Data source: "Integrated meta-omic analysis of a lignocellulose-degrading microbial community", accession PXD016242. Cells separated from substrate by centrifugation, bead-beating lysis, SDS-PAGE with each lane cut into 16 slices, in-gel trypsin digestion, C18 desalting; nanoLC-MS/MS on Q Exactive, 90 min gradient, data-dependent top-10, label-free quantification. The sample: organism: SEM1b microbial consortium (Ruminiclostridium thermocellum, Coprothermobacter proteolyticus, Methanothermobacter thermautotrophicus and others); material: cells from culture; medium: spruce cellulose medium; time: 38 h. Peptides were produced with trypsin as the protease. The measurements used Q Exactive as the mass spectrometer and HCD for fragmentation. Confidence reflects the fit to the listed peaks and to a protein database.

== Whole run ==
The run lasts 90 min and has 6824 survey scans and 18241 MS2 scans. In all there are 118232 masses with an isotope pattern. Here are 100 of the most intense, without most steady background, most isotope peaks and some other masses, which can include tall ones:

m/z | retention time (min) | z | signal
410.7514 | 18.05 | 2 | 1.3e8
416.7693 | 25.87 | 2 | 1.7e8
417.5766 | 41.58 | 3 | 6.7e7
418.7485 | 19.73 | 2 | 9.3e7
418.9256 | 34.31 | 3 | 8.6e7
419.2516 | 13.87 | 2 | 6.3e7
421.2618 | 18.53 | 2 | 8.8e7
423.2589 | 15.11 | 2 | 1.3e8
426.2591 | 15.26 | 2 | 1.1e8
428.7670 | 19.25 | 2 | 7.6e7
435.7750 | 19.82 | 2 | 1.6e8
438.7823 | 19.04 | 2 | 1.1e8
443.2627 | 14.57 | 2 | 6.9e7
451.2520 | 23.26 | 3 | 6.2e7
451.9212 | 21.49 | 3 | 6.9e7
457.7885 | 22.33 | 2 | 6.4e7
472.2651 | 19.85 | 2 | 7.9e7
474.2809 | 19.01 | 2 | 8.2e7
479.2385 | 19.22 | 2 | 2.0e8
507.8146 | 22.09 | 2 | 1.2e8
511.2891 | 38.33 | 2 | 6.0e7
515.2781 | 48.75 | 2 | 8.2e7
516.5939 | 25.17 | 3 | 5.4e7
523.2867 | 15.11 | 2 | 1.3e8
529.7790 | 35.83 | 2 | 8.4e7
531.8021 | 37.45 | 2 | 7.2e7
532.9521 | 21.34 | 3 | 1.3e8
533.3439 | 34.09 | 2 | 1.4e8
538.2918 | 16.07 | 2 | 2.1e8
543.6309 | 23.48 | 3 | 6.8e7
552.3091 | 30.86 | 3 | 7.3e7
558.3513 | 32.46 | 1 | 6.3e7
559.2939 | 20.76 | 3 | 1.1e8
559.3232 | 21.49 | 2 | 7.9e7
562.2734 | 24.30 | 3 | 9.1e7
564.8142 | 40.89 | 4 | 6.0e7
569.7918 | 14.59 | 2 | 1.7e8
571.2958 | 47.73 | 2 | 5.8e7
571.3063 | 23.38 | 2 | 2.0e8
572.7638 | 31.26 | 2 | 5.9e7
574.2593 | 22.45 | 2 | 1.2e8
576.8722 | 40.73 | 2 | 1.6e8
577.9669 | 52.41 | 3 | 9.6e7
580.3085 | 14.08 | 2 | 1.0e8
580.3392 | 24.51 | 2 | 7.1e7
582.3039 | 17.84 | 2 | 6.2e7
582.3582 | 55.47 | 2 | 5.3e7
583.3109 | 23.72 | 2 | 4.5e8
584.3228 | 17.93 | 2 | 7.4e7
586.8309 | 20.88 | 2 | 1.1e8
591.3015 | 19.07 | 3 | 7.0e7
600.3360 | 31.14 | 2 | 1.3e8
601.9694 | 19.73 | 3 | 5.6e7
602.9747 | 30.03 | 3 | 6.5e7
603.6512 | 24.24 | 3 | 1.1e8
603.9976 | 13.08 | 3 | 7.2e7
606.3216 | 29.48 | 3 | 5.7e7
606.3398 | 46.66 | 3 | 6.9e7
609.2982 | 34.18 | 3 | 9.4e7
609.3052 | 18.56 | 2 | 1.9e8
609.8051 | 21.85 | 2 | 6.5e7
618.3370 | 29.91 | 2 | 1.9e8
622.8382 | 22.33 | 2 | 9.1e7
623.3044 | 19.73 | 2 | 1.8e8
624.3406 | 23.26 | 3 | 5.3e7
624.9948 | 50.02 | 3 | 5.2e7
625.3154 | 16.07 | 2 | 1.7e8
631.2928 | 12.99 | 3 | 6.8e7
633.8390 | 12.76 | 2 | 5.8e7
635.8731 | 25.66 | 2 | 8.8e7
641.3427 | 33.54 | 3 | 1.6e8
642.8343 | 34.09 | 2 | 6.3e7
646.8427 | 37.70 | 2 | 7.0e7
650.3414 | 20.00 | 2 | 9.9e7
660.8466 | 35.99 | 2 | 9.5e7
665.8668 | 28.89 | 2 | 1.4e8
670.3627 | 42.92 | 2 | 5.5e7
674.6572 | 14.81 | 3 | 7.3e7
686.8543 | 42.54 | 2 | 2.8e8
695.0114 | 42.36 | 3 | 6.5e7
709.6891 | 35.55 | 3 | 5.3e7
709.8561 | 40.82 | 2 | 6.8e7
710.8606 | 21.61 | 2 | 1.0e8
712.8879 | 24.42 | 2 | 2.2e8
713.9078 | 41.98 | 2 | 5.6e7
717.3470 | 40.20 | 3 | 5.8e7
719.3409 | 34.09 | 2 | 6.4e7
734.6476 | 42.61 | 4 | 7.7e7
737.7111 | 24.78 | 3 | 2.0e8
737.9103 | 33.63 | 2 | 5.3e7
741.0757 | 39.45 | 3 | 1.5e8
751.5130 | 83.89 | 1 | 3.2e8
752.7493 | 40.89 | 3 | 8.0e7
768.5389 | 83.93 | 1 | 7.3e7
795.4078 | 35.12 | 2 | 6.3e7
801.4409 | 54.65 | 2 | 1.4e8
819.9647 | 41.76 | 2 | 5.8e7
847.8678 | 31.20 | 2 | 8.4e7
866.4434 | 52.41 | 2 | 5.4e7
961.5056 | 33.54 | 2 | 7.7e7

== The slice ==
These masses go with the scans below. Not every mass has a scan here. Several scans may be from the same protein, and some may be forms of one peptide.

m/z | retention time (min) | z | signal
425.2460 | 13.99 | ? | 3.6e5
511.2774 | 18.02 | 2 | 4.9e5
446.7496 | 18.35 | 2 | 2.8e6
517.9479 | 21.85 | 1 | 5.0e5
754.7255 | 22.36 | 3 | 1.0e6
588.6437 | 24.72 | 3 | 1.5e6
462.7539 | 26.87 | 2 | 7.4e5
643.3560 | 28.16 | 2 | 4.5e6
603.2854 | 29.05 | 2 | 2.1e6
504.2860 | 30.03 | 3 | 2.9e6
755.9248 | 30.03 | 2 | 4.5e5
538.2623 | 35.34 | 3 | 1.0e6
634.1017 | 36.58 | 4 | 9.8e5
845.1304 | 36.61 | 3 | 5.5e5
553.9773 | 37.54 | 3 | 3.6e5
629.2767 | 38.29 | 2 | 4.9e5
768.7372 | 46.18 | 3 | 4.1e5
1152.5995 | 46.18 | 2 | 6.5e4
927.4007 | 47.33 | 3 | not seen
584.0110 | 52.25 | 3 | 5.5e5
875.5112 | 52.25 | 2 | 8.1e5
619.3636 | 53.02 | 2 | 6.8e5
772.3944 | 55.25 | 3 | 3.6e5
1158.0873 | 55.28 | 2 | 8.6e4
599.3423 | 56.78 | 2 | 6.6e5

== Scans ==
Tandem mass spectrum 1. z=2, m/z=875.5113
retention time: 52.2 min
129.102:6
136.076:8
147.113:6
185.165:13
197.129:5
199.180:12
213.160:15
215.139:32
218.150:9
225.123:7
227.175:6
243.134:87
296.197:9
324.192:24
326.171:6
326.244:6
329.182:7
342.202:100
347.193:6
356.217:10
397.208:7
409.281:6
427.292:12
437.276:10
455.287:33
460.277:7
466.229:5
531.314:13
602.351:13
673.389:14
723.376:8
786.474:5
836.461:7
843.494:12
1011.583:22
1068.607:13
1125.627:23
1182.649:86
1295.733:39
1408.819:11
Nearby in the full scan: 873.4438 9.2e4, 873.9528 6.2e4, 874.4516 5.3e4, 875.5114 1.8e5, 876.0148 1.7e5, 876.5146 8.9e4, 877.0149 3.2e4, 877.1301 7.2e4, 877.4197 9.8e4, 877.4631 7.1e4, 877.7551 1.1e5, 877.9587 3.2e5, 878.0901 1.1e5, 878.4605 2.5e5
ID: ELVIIGGGPAGLAAAIEAK (confidence 0.99)
Protein: FAD-dependent pyridine nucleotide-disulfide oxidoreductase (TEPIRE1_0626, F4LVR4, Tepidanaerobacter acetatoxydans)
Identified fragments: y1-H2O = 129.10 | y1 = 147.11 | int. LV-CO = 185.17 | int. II-CO = 199.18 | int. LV = 213.16 | a2 = 215.14 | y2 = 218.15 | b2-H2O = 225.12 | int. II = 227.18 | b2 = 243.13 | b3-H2O = 324.19 | int. LVI = 326.24 | y3-H2O = 329.18 | b3 = 342.20 | y3 = 347.19 | a4 = 427.29 | b4-H2O = 437.28 | b4 = 455.29 | y4 = 460.28 | y5 = 531.31 | y6 = 602.35 | y7 = 673.39 | y8 = 786.47 | y9 = 843.49 | y11 = 1011.58 | y12 = 1068.61 | y13 = 1125.63 | y14 = 1182.65 | y15 = 1295.73 | y16 = 1408.82

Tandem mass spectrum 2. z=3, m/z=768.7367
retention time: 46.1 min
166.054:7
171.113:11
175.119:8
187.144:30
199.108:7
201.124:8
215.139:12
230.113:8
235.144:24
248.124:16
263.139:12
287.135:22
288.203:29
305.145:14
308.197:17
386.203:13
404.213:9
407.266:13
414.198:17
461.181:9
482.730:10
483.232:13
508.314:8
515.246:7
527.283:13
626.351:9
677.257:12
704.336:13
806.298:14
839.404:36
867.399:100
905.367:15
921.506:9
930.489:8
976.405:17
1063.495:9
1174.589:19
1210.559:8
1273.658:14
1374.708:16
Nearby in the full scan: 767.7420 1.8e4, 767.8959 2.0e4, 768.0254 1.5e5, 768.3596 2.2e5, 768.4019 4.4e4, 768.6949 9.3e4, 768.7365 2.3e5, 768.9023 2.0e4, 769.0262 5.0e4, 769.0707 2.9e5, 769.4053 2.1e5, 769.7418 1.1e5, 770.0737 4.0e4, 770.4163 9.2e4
ID: VREDFGYPPLVTPTSQIVGTQ (confidence 0.90)
Protein: Conserved carboxylase region (Cthe_0701, A3DDA7, Acetivibrio thermocellus)
Identified fragments: int. TP-CO = 171.11 | int. TP = 199.11 | int. VT = 201.12 | y2-H2O = 230.11 | y2 = 248.12 | y3-H2O = 287.14 | y3 = 305.15 | int. PPL = 308.20 | y4-H2O = 386.20 | y4 = 404.21 | int. PPLV = 407.27 | int. PTSQ = 414.20 | b8++ = 482.73 | int. PPLVT = 508.31 | int. PTSQI = 527.28 | int. PTSQIV = 626.35 | b6 = 704.34 | a7 = 839.40 | b7 = 867.40 | y9 = 930.49 | b10 = 1174.59 | b11 = 1273.66 | b12 = 1374.71

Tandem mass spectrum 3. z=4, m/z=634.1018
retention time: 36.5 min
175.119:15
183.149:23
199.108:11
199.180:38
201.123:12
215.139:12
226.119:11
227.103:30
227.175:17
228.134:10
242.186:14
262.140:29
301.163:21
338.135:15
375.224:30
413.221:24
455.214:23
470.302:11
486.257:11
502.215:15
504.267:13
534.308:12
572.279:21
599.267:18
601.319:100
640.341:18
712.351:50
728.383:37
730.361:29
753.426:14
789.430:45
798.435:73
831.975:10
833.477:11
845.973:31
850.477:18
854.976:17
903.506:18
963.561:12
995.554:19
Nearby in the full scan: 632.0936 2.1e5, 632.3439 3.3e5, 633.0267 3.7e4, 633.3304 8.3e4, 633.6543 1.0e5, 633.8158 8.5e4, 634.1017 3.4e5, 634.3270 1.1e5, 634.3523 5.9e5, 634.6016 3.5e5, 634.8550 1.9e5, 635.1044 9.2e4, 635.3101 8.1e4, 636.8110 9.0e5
ID: ILKDEEPITVRPADLIEPELDK (confidence 0.99)
Protein: Conserved carboxylase region (Cthe_0701, A3DDA7, Acetivibrio thermocellus)
Identified fragments: int. EP-CO = 199.11 | a2 = 199.18 | int. TV = 201.12 | int. IT = 215.14 | int. EP = 227.10 | b2 = 227.18 | int. LK = 242.19 | y2 = 262.14 | y5++ = 301.16 | y3 = 375.22 | b7++ = 413.22 | int. PELD = 455.21 | b4 = 470.30 | y4-H2O = 486.26 | int. KDEE = 502.22 | y4 = 504.27 | y5 = 601.32 | y6-H2O = 712.35 | b6 = 728.38 | y6 = 730.36 | b14++ = 789.43 | y14++ = 798.44 | b15++ = 845.97 | y15++ = 854.98 | y16++ = 903.51

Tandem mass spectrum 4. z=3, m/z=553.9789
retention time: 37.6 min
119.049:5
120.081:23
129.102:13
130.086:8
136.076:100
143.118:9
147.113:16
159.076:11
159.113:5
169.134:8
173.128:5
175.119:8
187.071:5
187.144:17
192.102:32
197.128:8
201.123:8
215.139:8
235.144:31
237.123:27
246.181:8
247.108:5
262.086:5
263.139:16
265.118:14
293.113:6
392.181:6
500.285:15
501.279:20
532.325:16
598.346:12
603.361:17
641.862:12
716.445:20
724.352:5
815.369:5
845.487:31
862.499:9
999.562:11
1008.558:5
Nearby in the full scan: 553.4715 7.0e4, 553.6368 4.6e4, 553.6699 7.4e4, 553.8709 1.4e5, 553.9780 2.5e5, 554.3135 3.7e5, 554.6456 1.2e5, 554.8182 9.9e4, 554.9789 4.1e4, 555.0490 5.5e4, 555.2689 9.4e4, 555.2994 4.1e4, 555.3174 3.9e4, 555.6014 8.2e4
ID: YTISPVHNLELFVK (confidence 0.99)
Protein: Conserved carboxylase region (Cthe_0701, A3DDA7, Acetivibrio thermocellus)
Identified fragments: F immonium = 120.08 | y1-H2O = 129.10 | y1-NH3 = 130.09 | Y immonium = 136.08 | y1 = 147.11 | int. IS-CO = 173.13 | int. TI-CO = 187.14 | y3++ = 197.13 | int. IS = 201.12 | int. TI = 215.14 | a2 = 237.12 | y2 = 246.18 | b2-H2O = 247.11 | b2 = 265.12 | y8++ = 500.29 | y10++ = 598.35 | y11++ = 641.86 | y7 = 862.50 | y8 = 999.56

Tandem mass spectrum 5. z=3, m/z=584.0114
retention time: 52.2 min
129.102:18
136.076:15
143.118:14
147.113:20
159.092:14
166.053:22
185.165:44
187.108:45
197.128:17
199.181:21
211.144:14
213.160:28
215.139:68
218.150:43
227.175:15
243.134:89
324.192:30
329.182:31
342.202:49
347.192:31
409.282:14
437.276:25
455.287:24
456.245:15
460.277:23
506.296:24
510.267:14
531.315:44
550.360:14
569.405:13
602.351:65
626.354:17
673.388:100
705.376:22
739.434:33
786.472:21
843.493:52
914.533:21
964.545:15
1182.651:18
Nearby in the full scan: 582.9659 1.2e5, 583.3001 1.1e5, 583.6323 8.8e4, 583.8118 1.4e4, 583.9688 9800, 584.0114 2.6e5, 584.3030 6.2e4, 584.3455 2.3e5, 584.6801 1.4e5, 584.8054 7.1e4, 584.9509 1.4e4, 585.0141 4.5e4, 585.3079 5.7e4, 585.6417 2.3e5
Same neutral mass as scan 1, at another charge and at about the same time. Recurring here: scan 1's y3, y4, y5, y6, y7, y8, y9 and y14.
ID: ELVIIGGGPAGLAAAIEAK (confidence 0.99)
Protein: FAD-dependent pyridine nucleotide-disulfide oxidoreductase (TEPIRE1_0626, F4LVR4, Tepidanaerobacter acetatoxydans)
Identified fragments: y1-H2O = 129.10 | y1 = 147.11 | int. LV-CO = 185.17 | int. II-CO = 199.18 | int. LV = 213.16 | a2 = 215.14 | y2 = 218.15 | int. II = 227.18 | b2 = 243.13 | b3-H2O = 324.19 | y3-H2O = 329.18 | b3 = 342.20 | y3 = 347.19 | b4-H2O = 437.28 | b4 = 455.29 | y4 = 460.28 | y11++ = 506.30 | y5 = 531.32 | b5-H2O = 550.36 | y6 = 602.35 | y7 = 673.39 | b8 = 739.43 | y8 = 786.47 | y9 = 843.49 | y10 = 914.53 | b11 = 964.55 | y14 = 1182.65

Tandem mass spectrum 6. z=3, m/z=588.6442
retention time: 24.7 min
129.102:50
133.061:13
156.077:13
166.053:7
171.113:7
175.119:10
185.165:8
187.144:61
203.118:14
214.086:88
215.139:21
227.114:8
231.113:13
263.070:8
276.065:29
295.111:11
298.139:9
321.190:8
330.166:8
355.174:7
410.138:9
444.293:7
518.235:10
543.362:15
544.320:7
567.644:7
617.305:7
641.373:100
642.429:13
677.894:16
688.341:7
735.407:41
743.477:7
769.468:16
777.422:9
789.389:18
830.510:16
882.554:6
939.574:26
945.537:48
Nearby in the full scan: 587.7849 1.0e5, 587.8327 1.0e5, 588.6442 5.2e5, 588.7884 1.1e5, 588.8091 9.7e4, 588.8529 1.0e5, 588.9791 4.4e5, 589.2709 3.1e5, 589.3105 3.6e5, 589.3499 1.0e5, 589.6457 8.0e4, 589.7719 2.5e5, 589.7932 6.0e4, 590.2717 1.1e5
ID: FM[+15.9949]DAGSSLGLKPAGLGAR (confidence 0.90)
Protein: Aminomethyltransferase (gcvT, B5Y9D5, Coprothermobacter proteolyticus)
Identified fragments: y1 = 175.12 | b2-CH4SO = 231.11 | b2 = 295.11 | y7++ = 321.19 | b3 = 410.14 | y6 = 544.32 | y7 = 641.37 | y15++ = 677.89 | y16++ = 735.41 | y8 = 769.47 | y9 = 882.55 | y10 = 939.57

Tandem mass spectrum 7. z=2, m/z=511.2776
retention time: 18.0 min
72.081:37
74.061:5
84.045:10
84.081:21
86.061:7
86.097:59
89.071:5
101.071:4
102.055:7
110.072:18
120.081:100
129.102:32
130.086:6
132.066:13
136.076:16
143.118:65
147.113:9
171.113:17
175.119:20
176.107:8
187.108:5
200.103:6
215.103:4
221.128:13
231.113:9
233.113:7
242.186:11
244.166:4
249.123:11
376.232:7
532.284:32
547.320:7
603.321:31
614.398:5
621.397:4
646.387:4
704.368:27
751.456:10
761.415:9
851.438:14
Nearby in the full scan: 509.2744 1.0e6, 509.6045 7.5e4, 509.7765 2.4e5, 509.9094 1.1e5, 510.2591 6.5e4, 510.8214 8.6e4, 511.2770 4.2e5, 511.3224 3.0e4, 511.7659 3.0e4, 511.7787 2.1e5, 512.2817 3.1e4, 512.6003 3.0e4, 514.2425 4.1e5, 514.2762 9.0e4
ID: GIFTAGTAQR (confidence 0.99)
Protein: FAD-dependent pyridine nucleotide-disulfide oxidoreductase (TEPIRE1_0626, F4LVR4, Tepidanaerobacter acetatoxydans)
Identified fragments: T immonium = 74.06 | Q-NH3 immonium = 84.05 | L/I immonium = 86.10 | Q immonium = 101.07 | F immonium = 120.08 | a2 = 143.12 | b2 = 171.11 | y1 = 175.12 | int. AQ = 200.10 | int. FT-CO = 221.13 | int. FT-H2O = 231.11 | int. FT = 249.12 | y5 = 532.28 | y6 = 603.32 | y7 = 704.37 | y8 = 851.44

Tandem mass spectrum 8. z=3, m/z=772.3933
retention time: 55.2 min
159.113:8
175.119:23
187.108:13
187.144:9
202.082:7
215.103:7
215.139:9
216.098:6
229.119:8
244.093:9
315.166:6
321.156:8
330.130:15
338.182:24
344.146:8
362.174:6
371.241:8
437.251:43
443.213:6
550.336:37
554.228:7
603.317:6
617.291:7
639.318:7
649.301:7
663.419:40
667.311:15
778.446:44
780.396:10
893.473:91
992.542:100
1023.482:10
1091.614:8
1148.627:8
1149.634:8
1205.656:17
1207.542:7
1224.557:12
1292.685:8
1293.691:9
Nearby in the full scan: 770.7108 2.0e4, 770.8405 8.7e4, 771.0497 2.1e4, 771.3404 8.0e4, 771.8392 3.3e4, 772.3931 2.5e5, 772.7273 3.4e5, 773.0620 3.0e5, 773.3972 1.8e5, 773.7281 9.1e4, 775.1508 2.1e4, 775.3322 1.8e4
ID: AAYTM[+15.9949]LLNESGGVVDDLIVYR (confidence 0.99)
Protein: Aminomethyltransferase (gcvT, B5Y9D5, Coprothermobacter proteolyticus)
Identified fragments: y1 = 175.12 | int. VD-CO = 187.11 | int. SGG = 202.08 | int. VD = 215.10 | int. NE-CO = 216.10 | int. DL = 229.12 | int. NE = 244.09 | y2-NH3 = 321.16 | int. VDD = 330.13 | y2 = 338.18 | int. DDL = 344.15 | int. TM[+15.9949]L = 362.17 | y3 = 437.25 | int. VDDL = 443.21 | y4 = 550.34 | b5 = 554.23 | b6-CH4SO = 603.32 | a6 = 639.32 | b6-H2O = 649.30 | y5 = 663.42 | b6 = 667.31 | y6 = 778.45 | b7 = 780.40 | y7 = 893.47 | y8 = 992.54 | b9 = 1023.48 | y9 = 1091.61 | y10 = 1148.63 | y10 13C = 1149.63 | y11 = 1205.66 | b12 = 1224.56 | y12 = 1292.69 | y12 13C = 1293.69

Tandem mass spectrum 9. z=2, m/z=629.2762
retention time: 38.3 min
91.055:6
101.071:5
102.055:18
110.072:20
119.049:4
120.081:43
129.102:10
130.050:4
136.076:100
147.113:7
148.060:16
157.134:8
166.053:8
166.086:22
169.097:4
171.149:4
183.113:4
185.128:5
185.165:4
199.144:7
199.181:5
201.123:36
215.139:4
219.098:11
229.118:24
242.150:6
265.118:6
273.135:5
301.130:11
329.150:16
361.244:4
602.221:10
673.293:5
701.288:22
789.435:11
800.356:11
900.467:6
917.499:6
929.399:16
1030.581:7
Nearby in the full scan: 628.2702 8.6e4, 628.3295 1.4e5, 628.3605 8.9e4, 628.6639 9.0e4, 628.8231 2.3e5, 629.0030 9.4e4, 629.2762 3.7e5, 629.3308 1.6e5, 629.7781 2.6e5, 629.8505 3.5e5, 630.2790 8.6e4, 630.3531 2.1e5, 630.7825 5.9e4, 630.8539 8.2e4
ID: HYADDVVEYF (confidence 0.99)
Protein: Conserved carboxylase region (Cthe_0701, A3DDA7, Acetivibrio thermocellus)
Identified fragments: E immonium = 102.06 | H immonium = 110.07 | F immonium = 120.08 | Y immonium = 136.08 | y1 = 166.09 | int. VV-CO = 171.15 | int. VV = 199.14 | int. VE-CO = 201.12 | int. VE = 229.12 | a2 = 273.14 | b2 = 301.13 | y2 = 329.15 | b5 = 602.22 | a6 = 673.29 | b6 = 701.29 | b7 = 800.36 | b8 = 929.40

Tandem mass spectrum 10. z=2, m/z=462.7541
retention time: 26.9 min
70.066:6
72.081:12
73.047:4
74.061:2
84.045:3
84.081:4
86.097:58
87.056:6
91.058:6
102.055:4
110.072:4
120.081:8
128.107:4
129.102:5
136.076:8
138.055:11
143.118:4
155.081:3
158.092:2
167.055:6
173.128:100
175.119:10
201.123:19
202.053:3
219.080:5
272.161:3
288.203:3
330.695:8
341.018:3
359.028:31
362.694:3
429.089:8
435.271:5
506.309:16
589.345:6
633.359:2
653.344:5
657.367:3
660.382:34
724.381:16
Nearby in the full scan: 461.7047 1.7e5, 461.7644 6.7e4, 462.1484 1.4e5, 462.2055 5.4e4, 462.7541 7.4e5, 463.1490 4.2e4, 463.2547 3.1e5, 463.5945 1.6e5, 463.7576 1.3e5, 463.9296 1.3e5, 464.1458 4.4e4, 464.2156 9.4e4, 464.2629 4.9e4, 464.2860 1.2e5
ID: SIAM[+15.9949]AFLR (confidence 0.99)
Protein: Aminomethyltransferase (gcvT, B5Y9D5, Coprothermobacter proteolyticus)
Identified fragments: L/I immonium = 86.10 | F immonium = 120.08 | y1-NH3 = 158.09 | a2 = 173.13 | y1 = 175.12 | b2 = 201.12 | int. AM[+15.9949] = 219.08 | b3 = 272.16 | y2 = 288.20 | y6-CH4SO++ = 330.70 | y6++ = 362.69 | y3 = 435.27 | y4 = 506.31 | y5-CH4SO = 589.35 | y5 = 653.34 | y6-CH4SO = 660.38 | y6 = 724.38

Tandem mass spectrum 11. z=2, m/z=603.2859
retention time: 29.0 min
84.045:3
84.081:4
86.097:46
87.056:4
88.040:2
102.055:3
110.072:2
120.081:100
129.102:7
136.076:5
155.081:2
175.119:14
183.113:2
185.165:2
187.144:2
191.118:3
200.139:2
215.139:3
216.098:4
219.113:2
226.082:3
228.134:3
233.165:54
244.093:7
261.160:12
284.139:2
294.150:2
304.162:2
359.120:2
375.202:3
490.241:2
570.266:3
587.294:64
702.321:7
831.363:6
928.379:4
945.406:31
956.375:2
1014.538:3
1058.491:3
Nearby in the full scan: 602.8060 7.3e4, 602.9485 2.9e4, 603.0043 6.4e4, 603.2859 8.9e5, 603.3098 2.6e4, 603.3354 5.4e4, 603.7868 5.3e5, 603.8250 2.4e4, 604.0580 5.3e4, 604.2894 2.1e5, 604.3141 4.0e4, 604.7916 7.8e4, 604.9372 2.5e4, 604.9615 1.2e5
ID: FLNEDPWER (confidence 0.99)
Protein: Conserved carboxylase region (Cthe_0701, A3DDA7, Acetivibrio thermocellus)
Identified fragments: E-H2O immonium = 84.05 | L/I immonium = 86.10 | N immonium = 87.06 | D immonium = 88.04 | E immonium = 102.06 | F immonium = 120.08 | y1 = 175.12 | int. LN-CO = 200.14 | int. NE-CO = 216.10 | int. NE-H2O = 226.08 | int. LN = 228.13 | a2 = 233.17 | int. NE = 244.09 | b2 = 261.16 | int. PW = 284.14 | y4++ = 294.15 | y2 = 304.16 | int. NED = 359.12 | b3 = 375.20 | y3 = 490.24 | y4-NH3 = 570.27 | y4 = 587.29 | y5 = 702.32 | y6 = 831.36 | y7-NH3 = 928.38 | y7 = 945.41 | y8 = 1058.49

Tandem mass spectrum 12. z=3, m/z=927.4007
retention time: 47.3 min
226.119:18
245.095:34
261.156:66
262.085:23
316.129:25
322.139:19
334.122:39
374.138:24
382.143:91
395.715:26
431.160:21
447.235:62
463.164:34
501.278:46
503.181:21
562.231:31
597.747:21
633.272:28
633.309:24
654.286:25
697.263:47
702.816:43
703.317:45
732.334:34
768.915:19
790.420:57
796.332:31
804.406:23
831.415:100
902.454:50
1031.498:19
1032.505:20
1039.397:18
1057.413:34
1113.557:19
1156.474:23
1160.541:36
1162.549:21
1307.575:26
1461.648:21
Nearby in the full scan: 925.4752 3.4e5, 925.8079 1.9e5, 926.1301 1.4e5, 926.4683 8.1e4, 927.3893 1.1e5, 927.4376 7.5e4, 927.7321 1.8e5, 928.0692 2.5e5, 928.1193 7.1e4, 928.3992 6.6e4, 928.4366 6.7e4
ID: TGYTGEDGFEVYGPM[+15.9949]EEAPTWWNK (confidence 0.99)
Protein: Aminomethyltransferase (gcvT, B5Y9D5, Coprothermobacter proteolyticus)
Identified fragments: int. PM[+15.9949] = 245.10 | y2 = 261.16 | b3 = 322.14 | int. PM[+15.9949]E = 374.14 | int. GPM[+15.9949]E = 431.16 | y3 = 447.24 | int. PM[+15.9949]EE = 503.18 | y4 = 633.31 | y10++ = 654.29 | y11++ = 702.82 | y11++ 13C = 703.32 | y6 = 831.42 | y7 = 902.45 | y8 = 1031.50 | y8 13C = 1032.51 | b10-H2O = 1039.40 | b10 = 1057.41 | b11 = 1156.47 | y9 = 1160.54 | y10 = 1307.58 | y12 = 1461.65

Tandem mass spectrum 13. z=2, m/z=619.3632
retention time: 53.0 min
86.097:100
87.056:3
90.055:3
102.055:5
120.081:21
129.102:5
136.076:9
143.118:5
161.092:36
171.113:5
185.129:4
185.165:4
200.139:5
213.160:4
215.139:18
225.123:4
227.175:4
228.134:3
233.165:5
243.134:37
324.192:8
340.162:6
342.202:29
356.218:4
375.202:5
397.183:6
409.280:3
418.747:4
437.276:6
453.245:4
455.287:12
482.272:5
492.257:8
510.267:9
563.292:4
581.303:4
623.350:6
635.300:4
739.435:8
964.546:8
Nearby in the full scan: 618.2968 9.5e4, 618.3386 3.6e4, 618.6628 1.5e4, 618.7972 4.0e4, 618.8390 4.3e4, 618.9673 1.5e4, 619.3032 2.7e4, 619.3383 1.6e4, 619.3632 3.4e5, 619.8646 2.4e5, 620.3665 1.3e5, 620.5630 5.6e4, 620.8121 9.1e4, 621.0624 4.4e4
Relative to scan 1, the neutral mass is about 512.30 Da lighter. The peaks in common include scan 1's b2, b3 and b4. Moved by the same mass: that scan's y6 to 90.06 (y1 here), y7 to 161.09 (y2 here).
ID: ELVIIGGGPAGLAA (confidence 0.99)
Protein: FAD-dependent pyridine nucleotide-disulfide oxidoreductase (TEPIRE1_0626, F4LVR4, Tepidanaerobacter acetatoxydans)
Identified fragments: L/I immonium = 86.10 | y1 = 90.06 | a1 = 102.06 | int. IG-CO = 143.12 | y2 = 161.09 | int. IG = 171.11 | int. LA = 185.13 | int. LV-CO = 185.17 | int. LV = 213.16 | a2 = 215.14 | b2-H2O = 225.12 | int. II = 227.18 | int. IGG = 228.13 | b2 = 243.13 | b3-H2O = 324.19 | b3 = 342.20 | b4-H2O = 437.28 | b4 = 455.29 | b8 = 739.44 | b11 = 964.55

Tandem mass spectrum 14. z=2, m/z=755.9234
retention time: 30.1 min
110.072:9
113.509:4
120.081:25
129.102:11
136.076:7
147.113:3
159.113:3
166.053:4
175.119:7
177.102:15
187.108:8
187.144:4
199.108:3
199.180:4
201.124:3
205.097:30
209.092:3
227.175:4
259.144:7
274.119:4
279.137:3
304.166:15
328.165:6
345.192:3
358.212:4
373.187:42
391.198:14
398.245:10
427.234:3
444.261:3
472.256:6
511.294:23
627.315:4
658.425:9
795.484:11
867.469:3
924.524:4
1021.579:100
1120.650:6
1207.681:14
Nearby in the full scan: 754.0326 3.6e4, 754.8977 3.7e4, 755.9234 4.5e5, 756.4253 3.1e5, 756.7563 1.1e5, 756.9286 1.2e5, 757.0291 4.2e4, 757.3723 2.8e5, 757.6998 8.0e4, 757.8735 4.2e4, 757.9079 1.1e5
ID: GFVSVPEHGLIISR (confidence 0.99)
Protein: Aminomethyltransferase (gcvT, B5Y9D5, Coprothermobacter proteolyticus)
Identified fragments: H immonium = 110.07 | F immonium = 120.08 | int. VS-CO = 159.11 | y1 = 175.12 | a2 = 177.10 | int. VS = 187.11 | int. LI-CO = 199.18 | int. IS = 201.12 | b2 = 205.10 | int. LI = 227.18 | b3 = 304.17 | y3-NH3 = 358.21 | b4-H2O = 373.19 | b4 = 391.20 | y7++ = 398.25 | b5-H2O = 472.26 | y9++ = 511.29 | y6 = 658.43 | y7 = 795.48 | y8 = 924.52 | y9 = 1021.58 | y10 = 1120.65 | y11 = 1207.68

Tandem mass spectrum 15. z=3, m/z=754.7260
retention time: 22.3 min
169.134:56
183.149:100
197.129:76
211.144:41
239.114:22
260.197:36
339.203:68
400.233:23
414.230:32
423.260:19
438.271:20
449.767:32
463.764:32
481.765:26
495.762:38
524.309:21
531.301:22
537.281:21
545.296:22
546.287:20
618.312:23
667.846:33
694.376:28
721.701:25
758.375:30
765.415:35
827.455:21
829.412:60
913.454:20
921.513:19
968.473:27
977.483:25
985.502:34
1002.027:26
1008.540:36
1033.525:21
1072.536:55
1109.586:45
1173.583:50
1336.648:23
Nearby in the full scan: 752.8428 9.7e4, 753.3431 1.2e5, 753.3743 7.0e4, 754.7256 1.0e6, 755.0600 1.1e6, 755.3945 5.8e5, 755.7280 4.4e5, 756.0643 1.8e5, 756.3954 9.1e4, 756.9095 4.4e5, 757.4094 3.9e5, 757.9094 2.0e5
ID: VPIQLHTHYTSGVASM[+15.9949]TYLK (confidence 0.99)
Protein: Conserved carboxylase region (Cthe_0701, A3DDA7, Acetivibrio thermocellus)
Identified fragments: a2 = 169.13 | int. PI-CO = 183.15 | b2 = 197.13 | int. PI = 211.14 | int. HT = 239.11 | y2 = 260.20 | int. PIQ = 339.20 | y3 = 423.26 | b4 = 438.27 | b8++ = 463.76 | y4 = 524.31 | b9++ = 545.30 | b12++ = 667.85 | y6-CH4SO = 694.38 | y19+++ = 721.70 | y6 = 758.38 | y7-CH4SO = 765.42 | y7 = 829.41 | y9-NH3 = 968.47 | y9 = 985.50 | y10-CH4SO = 1008.54 | y18++ = 1033.53 | y10 = 1072.54 | y11-CH4SO = 1109.59 | y11 = 1173.58 | y12 = 1336.65

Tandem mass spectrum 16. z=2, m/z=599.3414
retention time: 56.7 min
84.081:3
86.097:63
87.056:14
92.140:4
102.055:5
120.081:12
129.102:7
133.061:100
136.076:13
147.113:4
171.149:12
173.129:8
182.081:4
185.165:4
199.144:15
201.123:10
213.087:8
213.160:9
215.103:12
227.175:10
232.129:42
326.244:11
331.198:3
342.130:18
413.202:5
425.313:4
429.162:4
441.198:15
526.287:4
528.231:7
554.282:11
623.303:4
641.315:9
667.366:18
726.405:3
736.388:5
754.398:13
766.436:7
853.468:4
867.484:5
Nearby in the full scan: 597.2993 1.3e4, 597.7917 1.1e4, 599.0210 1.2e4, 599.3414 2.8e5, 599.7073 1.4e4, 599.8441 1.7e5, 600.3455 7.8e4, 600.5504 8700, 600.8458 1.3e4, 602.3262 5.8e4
ID: LSPDEVLLVVN (confidence 0.99)
Protein: Aminomethyltransferase (gcvT, B5Y9D5, Coprothermobacter proteolyticus)
Identified fragments: L/I immonium = 86.10 | N immonium = 87.06 | E immonium = 102.06 | y1 = 133.06 | int. VV-CO = 171.15 | a2 = 173.13 | int. VL-CO = 185.17 | int. VV = 199.14 | b2 = 201.12 | int. PD = 213.09 | int. VL = 213.16 | y2-NH3 = 215.10 | int. LL = 227.18 | y2 = 232.13 | int. VLL = 326.24 | y3 = 331.20 | int. PDE = 342.13 | b4 = 413.20 | int. VLLV = 425.31 | int. SPDE = 429.16 | int. PDEV = 441.20 | int. PDEVL = 554.28 | b6-H2O = 623.30 | b6 = 641.32 | int. PDEVLL = 667.37 | a7 = 726.41 | b7-H2O = 736.39 | b7 = 754.40 | b8 = 867.48

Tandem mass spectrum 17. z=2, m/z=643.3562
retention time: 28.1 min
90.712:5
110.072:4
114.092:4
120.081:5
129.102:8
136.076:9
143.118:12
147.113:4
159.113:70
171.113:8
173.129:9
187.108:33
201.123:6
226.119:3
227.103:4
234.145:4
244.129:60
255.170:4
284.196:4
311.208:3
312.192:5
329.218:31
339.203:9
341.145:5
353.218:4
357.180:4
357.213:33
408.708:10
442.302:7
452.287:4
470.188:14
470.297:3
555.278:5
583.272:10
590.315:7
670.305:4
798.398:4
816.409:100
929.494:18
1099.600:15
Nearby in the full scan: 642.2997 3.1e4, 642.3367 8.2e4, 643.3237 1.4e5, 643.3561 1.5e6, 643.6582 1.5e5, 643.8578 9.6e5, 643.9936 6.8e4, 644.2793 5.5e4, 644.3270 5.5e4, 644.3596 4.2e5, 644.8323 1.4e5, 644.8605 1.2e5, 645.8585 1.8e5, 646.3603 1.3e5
ID: SVGLIPENELSK (confidence 0.99)
Protein: FAD-dependent pyridine nucleotide-disulfide oxidoreductase (TEPIRE1_0626, F4LVR4, Tepidanaerobacter acetatoxydans)
Identified fragments: y1-H2O = 129.10 | int. GL-CO = 143.12 | y1 = 147.11 | a2 = 159.11 | int. GL = 171.11 | int. LS-CO = 173.13 | b2 = 187.11 | int. LS = 201.12 | b3-H2O = 226.12 | int. PE = 227.10 | y2 = 234.15 | b3 = 244.13 | int. GLI = 284.20 | y3-H2O = 329.22 | b4-H2O = 339.20 | int. PEN = 341.15 | b4 = 357.21 | y7++ = 408.71 | a5 = 442.30 | b5-H2O = 452.29 | int. PENE = 470.19 | b5 = 470.30 | int. PENEL = 583.27 | y5 = 590.32 | int. PENELS = 670.31 | y7-H2O = 798.40 | y7 = 816.41 | y8 = 929.49 | y10 = 1099.60

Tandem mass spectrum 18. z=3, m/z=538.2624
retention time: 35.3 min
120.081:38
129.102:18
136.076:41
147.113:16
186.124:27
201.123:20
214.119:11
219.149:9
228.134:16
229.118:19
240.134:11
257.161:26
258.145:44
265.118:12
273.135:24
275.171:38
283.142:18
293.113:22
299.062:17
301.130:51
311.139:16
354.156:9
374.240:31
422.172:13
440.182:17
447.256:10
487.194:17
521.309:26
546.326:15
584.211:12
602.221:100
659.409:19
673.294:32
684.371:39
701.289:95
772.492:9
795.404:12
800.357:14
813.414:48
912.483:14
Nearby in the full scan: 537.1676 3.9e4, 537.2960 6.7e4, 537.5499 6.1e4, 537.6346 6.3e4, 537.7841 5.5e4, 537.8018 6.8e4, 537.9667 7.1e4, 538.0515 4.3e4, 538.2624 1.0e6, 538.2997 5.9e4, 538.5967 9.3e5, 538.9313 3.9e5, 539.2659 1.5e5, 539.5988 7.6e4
Relative to scan 9, the neutral mass is about 355.23 Da heavier. Shared peaks include that scan's b2, b5, b6 and b7. Shifted by that mass: scan 9's y1 to 521.31 (y4 here), y2 to 684.37 (y5 here).
ID: HYADDVVEYFVQK (confidence 0.99)
Protein: Conserved carboxylase region (Cthe_0701, A3DDA7, Acetivibrio thermocellus)
Identified fragments: F immonium = 120.08 | y1-H2O = 129.10 | Y immonium = 136.08 | y1 = 147.11 | int. VE-CO = 201.12 | int. VQ = 228.13 | int. VE = 229.12 | y2-H2O = 257.16 | y2-NH3 = 258.15 | int. EY-CO = 265.12 | a2 = 273.14 | y2 = 275.17 | int. YF-CO = 283.14 | int. EY = 293.11 | b2 = 301.13 | int. YF = 311.14 | b3-H2O = 354.16 | y3 = 374.24 | int. EYF-H2O = 422.17 | int. EYF = 440.18 | b4 = 487.19 | y4 = 521.31 | b5-H2O = 584.21 | b5 = 602.22 | a6 = 673.29 | y5 = 684.37 | b6 = 701.29 | y6-H2O = 795.40 | b7 = 800.36 | y6 = 813.41 | y7 = 912.48

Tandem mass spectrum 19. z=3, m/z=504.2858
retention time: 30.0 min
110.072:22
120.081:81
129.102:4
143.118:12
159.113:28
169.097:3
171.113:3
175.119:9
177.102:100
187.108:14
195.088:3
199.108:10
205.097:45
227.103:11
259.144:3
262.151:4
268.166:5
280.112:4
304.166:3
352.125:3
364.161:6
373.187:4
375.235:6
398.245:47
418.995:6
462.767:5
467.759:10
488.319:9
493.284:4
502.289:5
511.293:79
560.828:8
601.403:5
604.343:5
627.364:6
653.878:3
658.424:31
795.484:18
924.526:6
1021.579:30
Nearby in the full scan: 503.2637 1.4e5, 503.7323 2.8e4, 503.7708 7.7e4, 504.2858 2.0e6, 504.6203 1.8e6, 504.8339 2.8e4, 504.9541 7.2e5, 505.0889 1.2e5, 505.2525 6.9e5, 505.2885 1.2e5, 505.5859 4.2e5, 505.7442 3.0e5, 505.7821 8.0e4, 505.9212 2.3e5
Same neutral mass as scan 14, at another charge and at about the same time. Shared peaks include that scan's b3, y1, y6, y7, y7++, y8, y9 and y9++.
ID: GFVSVPEHGLIISR (confidence 0.99)
Protein: Aminomethyltransferase (gcvT, B5Y9D5, Coprothermobacter proteolyticus)
Identified fragments: H immonium = 110.07 | F immonium = 120.08 | int. GL-CO = 143.12 | int. VS-CO = 159.11 | int. VS-H2O = 169.10 | int. GL = 171.11 | y1 = 175.12 | a2 = 177.10 | int. VS = 187.11 | int. HG = 195.09 | int. PE-CO = 199.11 | b2 = 205.10 | int. PE = 227.10 | y2 = 262.15 | b3 = 304.17 | int. PEH = 364.16 | b4-H2O = 373.19 | y3 = 375.24 | y7++ = 398.25 | y8++ = 462.77 | y4 = 488.32 | y9-H2O++ = 502.29 | y9++ = 511.29 | y10++ = 560.83 | y5 = 601.40 | y11++ = 604.34 | y12++ = 653.88 | y6 = 658.42 | y7 = 795.48 | y8 = 924.53 | y9 = 1021.58

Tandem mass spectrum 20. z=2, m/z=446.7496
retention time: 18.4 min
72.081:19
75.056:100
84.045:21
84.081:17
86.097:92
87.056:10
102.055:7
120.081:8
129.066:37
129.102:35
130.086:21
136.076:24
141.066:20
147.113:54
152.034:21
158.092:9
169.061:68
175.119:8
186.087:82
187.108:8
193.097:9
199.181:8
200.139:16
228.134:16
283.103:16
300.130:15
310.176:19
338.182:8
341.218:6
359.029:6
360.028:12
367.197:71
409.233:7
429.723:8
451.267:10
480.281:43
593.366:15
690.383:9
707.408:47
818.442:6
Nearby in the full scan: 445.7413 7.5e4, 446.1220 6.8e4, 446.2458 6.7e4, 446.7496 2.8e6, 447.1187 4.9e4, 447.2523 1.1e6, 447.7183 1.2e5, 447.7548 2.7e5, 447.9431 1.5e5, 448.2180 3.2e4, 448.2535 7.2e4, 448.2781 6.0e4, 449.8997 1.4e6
ID: GQNLLGYK (confidence 0.99)
Protein: Conserved carboxylase region (Cthe_0701, A3DDA7, Acetivibrio thermocellus)
Identified fragments: Q-NH3 immonium = 84.05 | K-NH3 immonium = 84.08 | L/I immonium = 86.10 | N immonium = 87.06 | y1-H2O = 129.10 | y1-NH3 = 130.09 | Y immonium = 136.08 | y1 = 147.11 | a2 = 158.09 | b2-NH3 = 169.06 | b2 = 186.09 | int. NL-CO = 200.14 | int. NL = 228.13 | b3-NH3 = 283.10 | b3 = 300.13 | y2 = 310.18 | int. NLL = 341.22 | y3 = 367.20 | y4 = 480.28 | y5 = 593.37 | y6-NH3 = 690.38 | y6 = 707.41 | y7-NH3 = 818.44

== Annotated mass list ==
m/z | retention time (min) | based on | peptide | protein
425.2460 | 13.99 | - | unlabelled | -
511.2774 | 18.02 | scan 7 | GIFTAGTAQR | FAD-dependent pyridine nucleotide-disulfide oxidoreductase (F4LVR4)
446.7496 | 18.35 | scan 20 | GQNLLGYK | Conserved carboxylase region (A3DDA7)
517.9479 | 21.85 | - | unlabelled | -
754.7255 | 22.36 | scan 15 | VPIQLHTHYTSGVASM[+15.9949]TYLK | Conserved carboxylase region (A3DDA7)
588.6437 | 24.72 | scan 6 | FM[+15.9949]DAGSSLGLKPAGLGAR | gcvT
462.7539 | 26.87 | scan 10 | SIAM[+15.9949]AFLR | gcvT
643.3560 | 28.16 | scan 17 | SVGLIPENELSK | FAD-dependent pyridine nucleotide-disulfide oxidoreductase (F4LVR4)
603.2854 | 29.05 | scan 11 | FLNEDPWER | Conserved carboxylase region (A3DDA7)
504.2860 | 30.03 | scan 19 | GFVSVPEHGLIISR | gcvT
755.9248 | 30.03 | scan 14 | GFVSVPEHGLIISR | gcvT
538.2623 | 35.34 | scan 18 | HYADDVVEYFVQK | Conserved carboxylase region (A3DDA7)
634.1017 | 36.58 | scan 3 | ILKDEEPITVRPADLIEPELDK | Conserved carboxylase region (A3DDA7)
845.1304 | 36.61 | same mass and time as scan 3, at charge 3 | ILKDEEPITVRPADLIEPELDK | Conserved carboxylase region (A3DDA7)
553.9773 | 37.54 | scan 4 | YTISPVHNLELFVK | Conserved carboxylase region (A3DDA7)
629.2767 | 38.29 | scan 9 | HYADDVVEYF | Conserved carboxylase region (A3DDA7)
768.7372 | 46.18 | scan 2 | VREDFGYPPLVTPTSQIVGTQ | Conserved carboxylase region (A3DDA7)
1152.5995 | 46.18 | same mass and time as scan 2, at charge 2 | VREDFGYPPLVTPTSQIVGTQ | Conserved carboxylase region (A3DDA7)
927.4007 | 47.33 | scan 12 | TGYTGEDGFEVYGPM[+15.9949]EEAPTWWNK | gcvT
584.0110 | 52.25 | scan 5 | ELVIIGGGPAGLAAAIEAK | FAD-dependent pyridine nucleotide-disulfide oxidoreductase (F4LVR4)
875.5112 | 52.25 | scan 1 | ELVIIGGGPAGLAAAIEAK | FAD-dependent pyridine nucleotide-disulfide oxidoreductase (F4LVR4)
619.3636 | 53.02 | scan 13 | ELVIIGGGPAGLAA | FAD-dependent pyridine nucleotide-disulfide oxidoreductase (F4LVR4)
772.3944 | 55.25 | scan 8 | AAYTM[+15.9949]LLNESGGVVDDLIVYR | gcvT
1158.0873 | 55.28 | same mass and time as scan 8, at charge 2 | AAYTM[+15.9949]LLNESGGVVDDLIVYR | gcvT
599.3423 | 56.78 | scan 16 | LSPDEVLLVVN | gcvT

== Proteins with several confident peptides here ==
- Scans 1, 5, 7, 13 and 17: 4 peptides of FAD-dependent pyridine nucleotide-disulfide oxidoreductase (TEPIRE1_0626, F4LVR4, Tepidanaerobacter acetatoxydans). These scans cover residues 5-23, 135-144 and 253-264 of its 425 residues.
- Scans 2, 3, 4, 9, 11, 15, 18 and 20: 8 peptides of Conserved carboxylase region (Cthe_0701, A3DDA7, Acetivibrio thermocellus). These scans cover residues 57-65, 84-104, 145-158, 198-217, 330-350 and 391-412 of its 465 residues.
- Scans 6, 8, 10, 12, 14, 16 and 19: 6 peptides of Aminomethyltransferase (gcvT, B5Y9D5, Coprothermobacter proteolyticus). These scans cover residues 81-112, 170-225 and 319-326 of its 361 residues.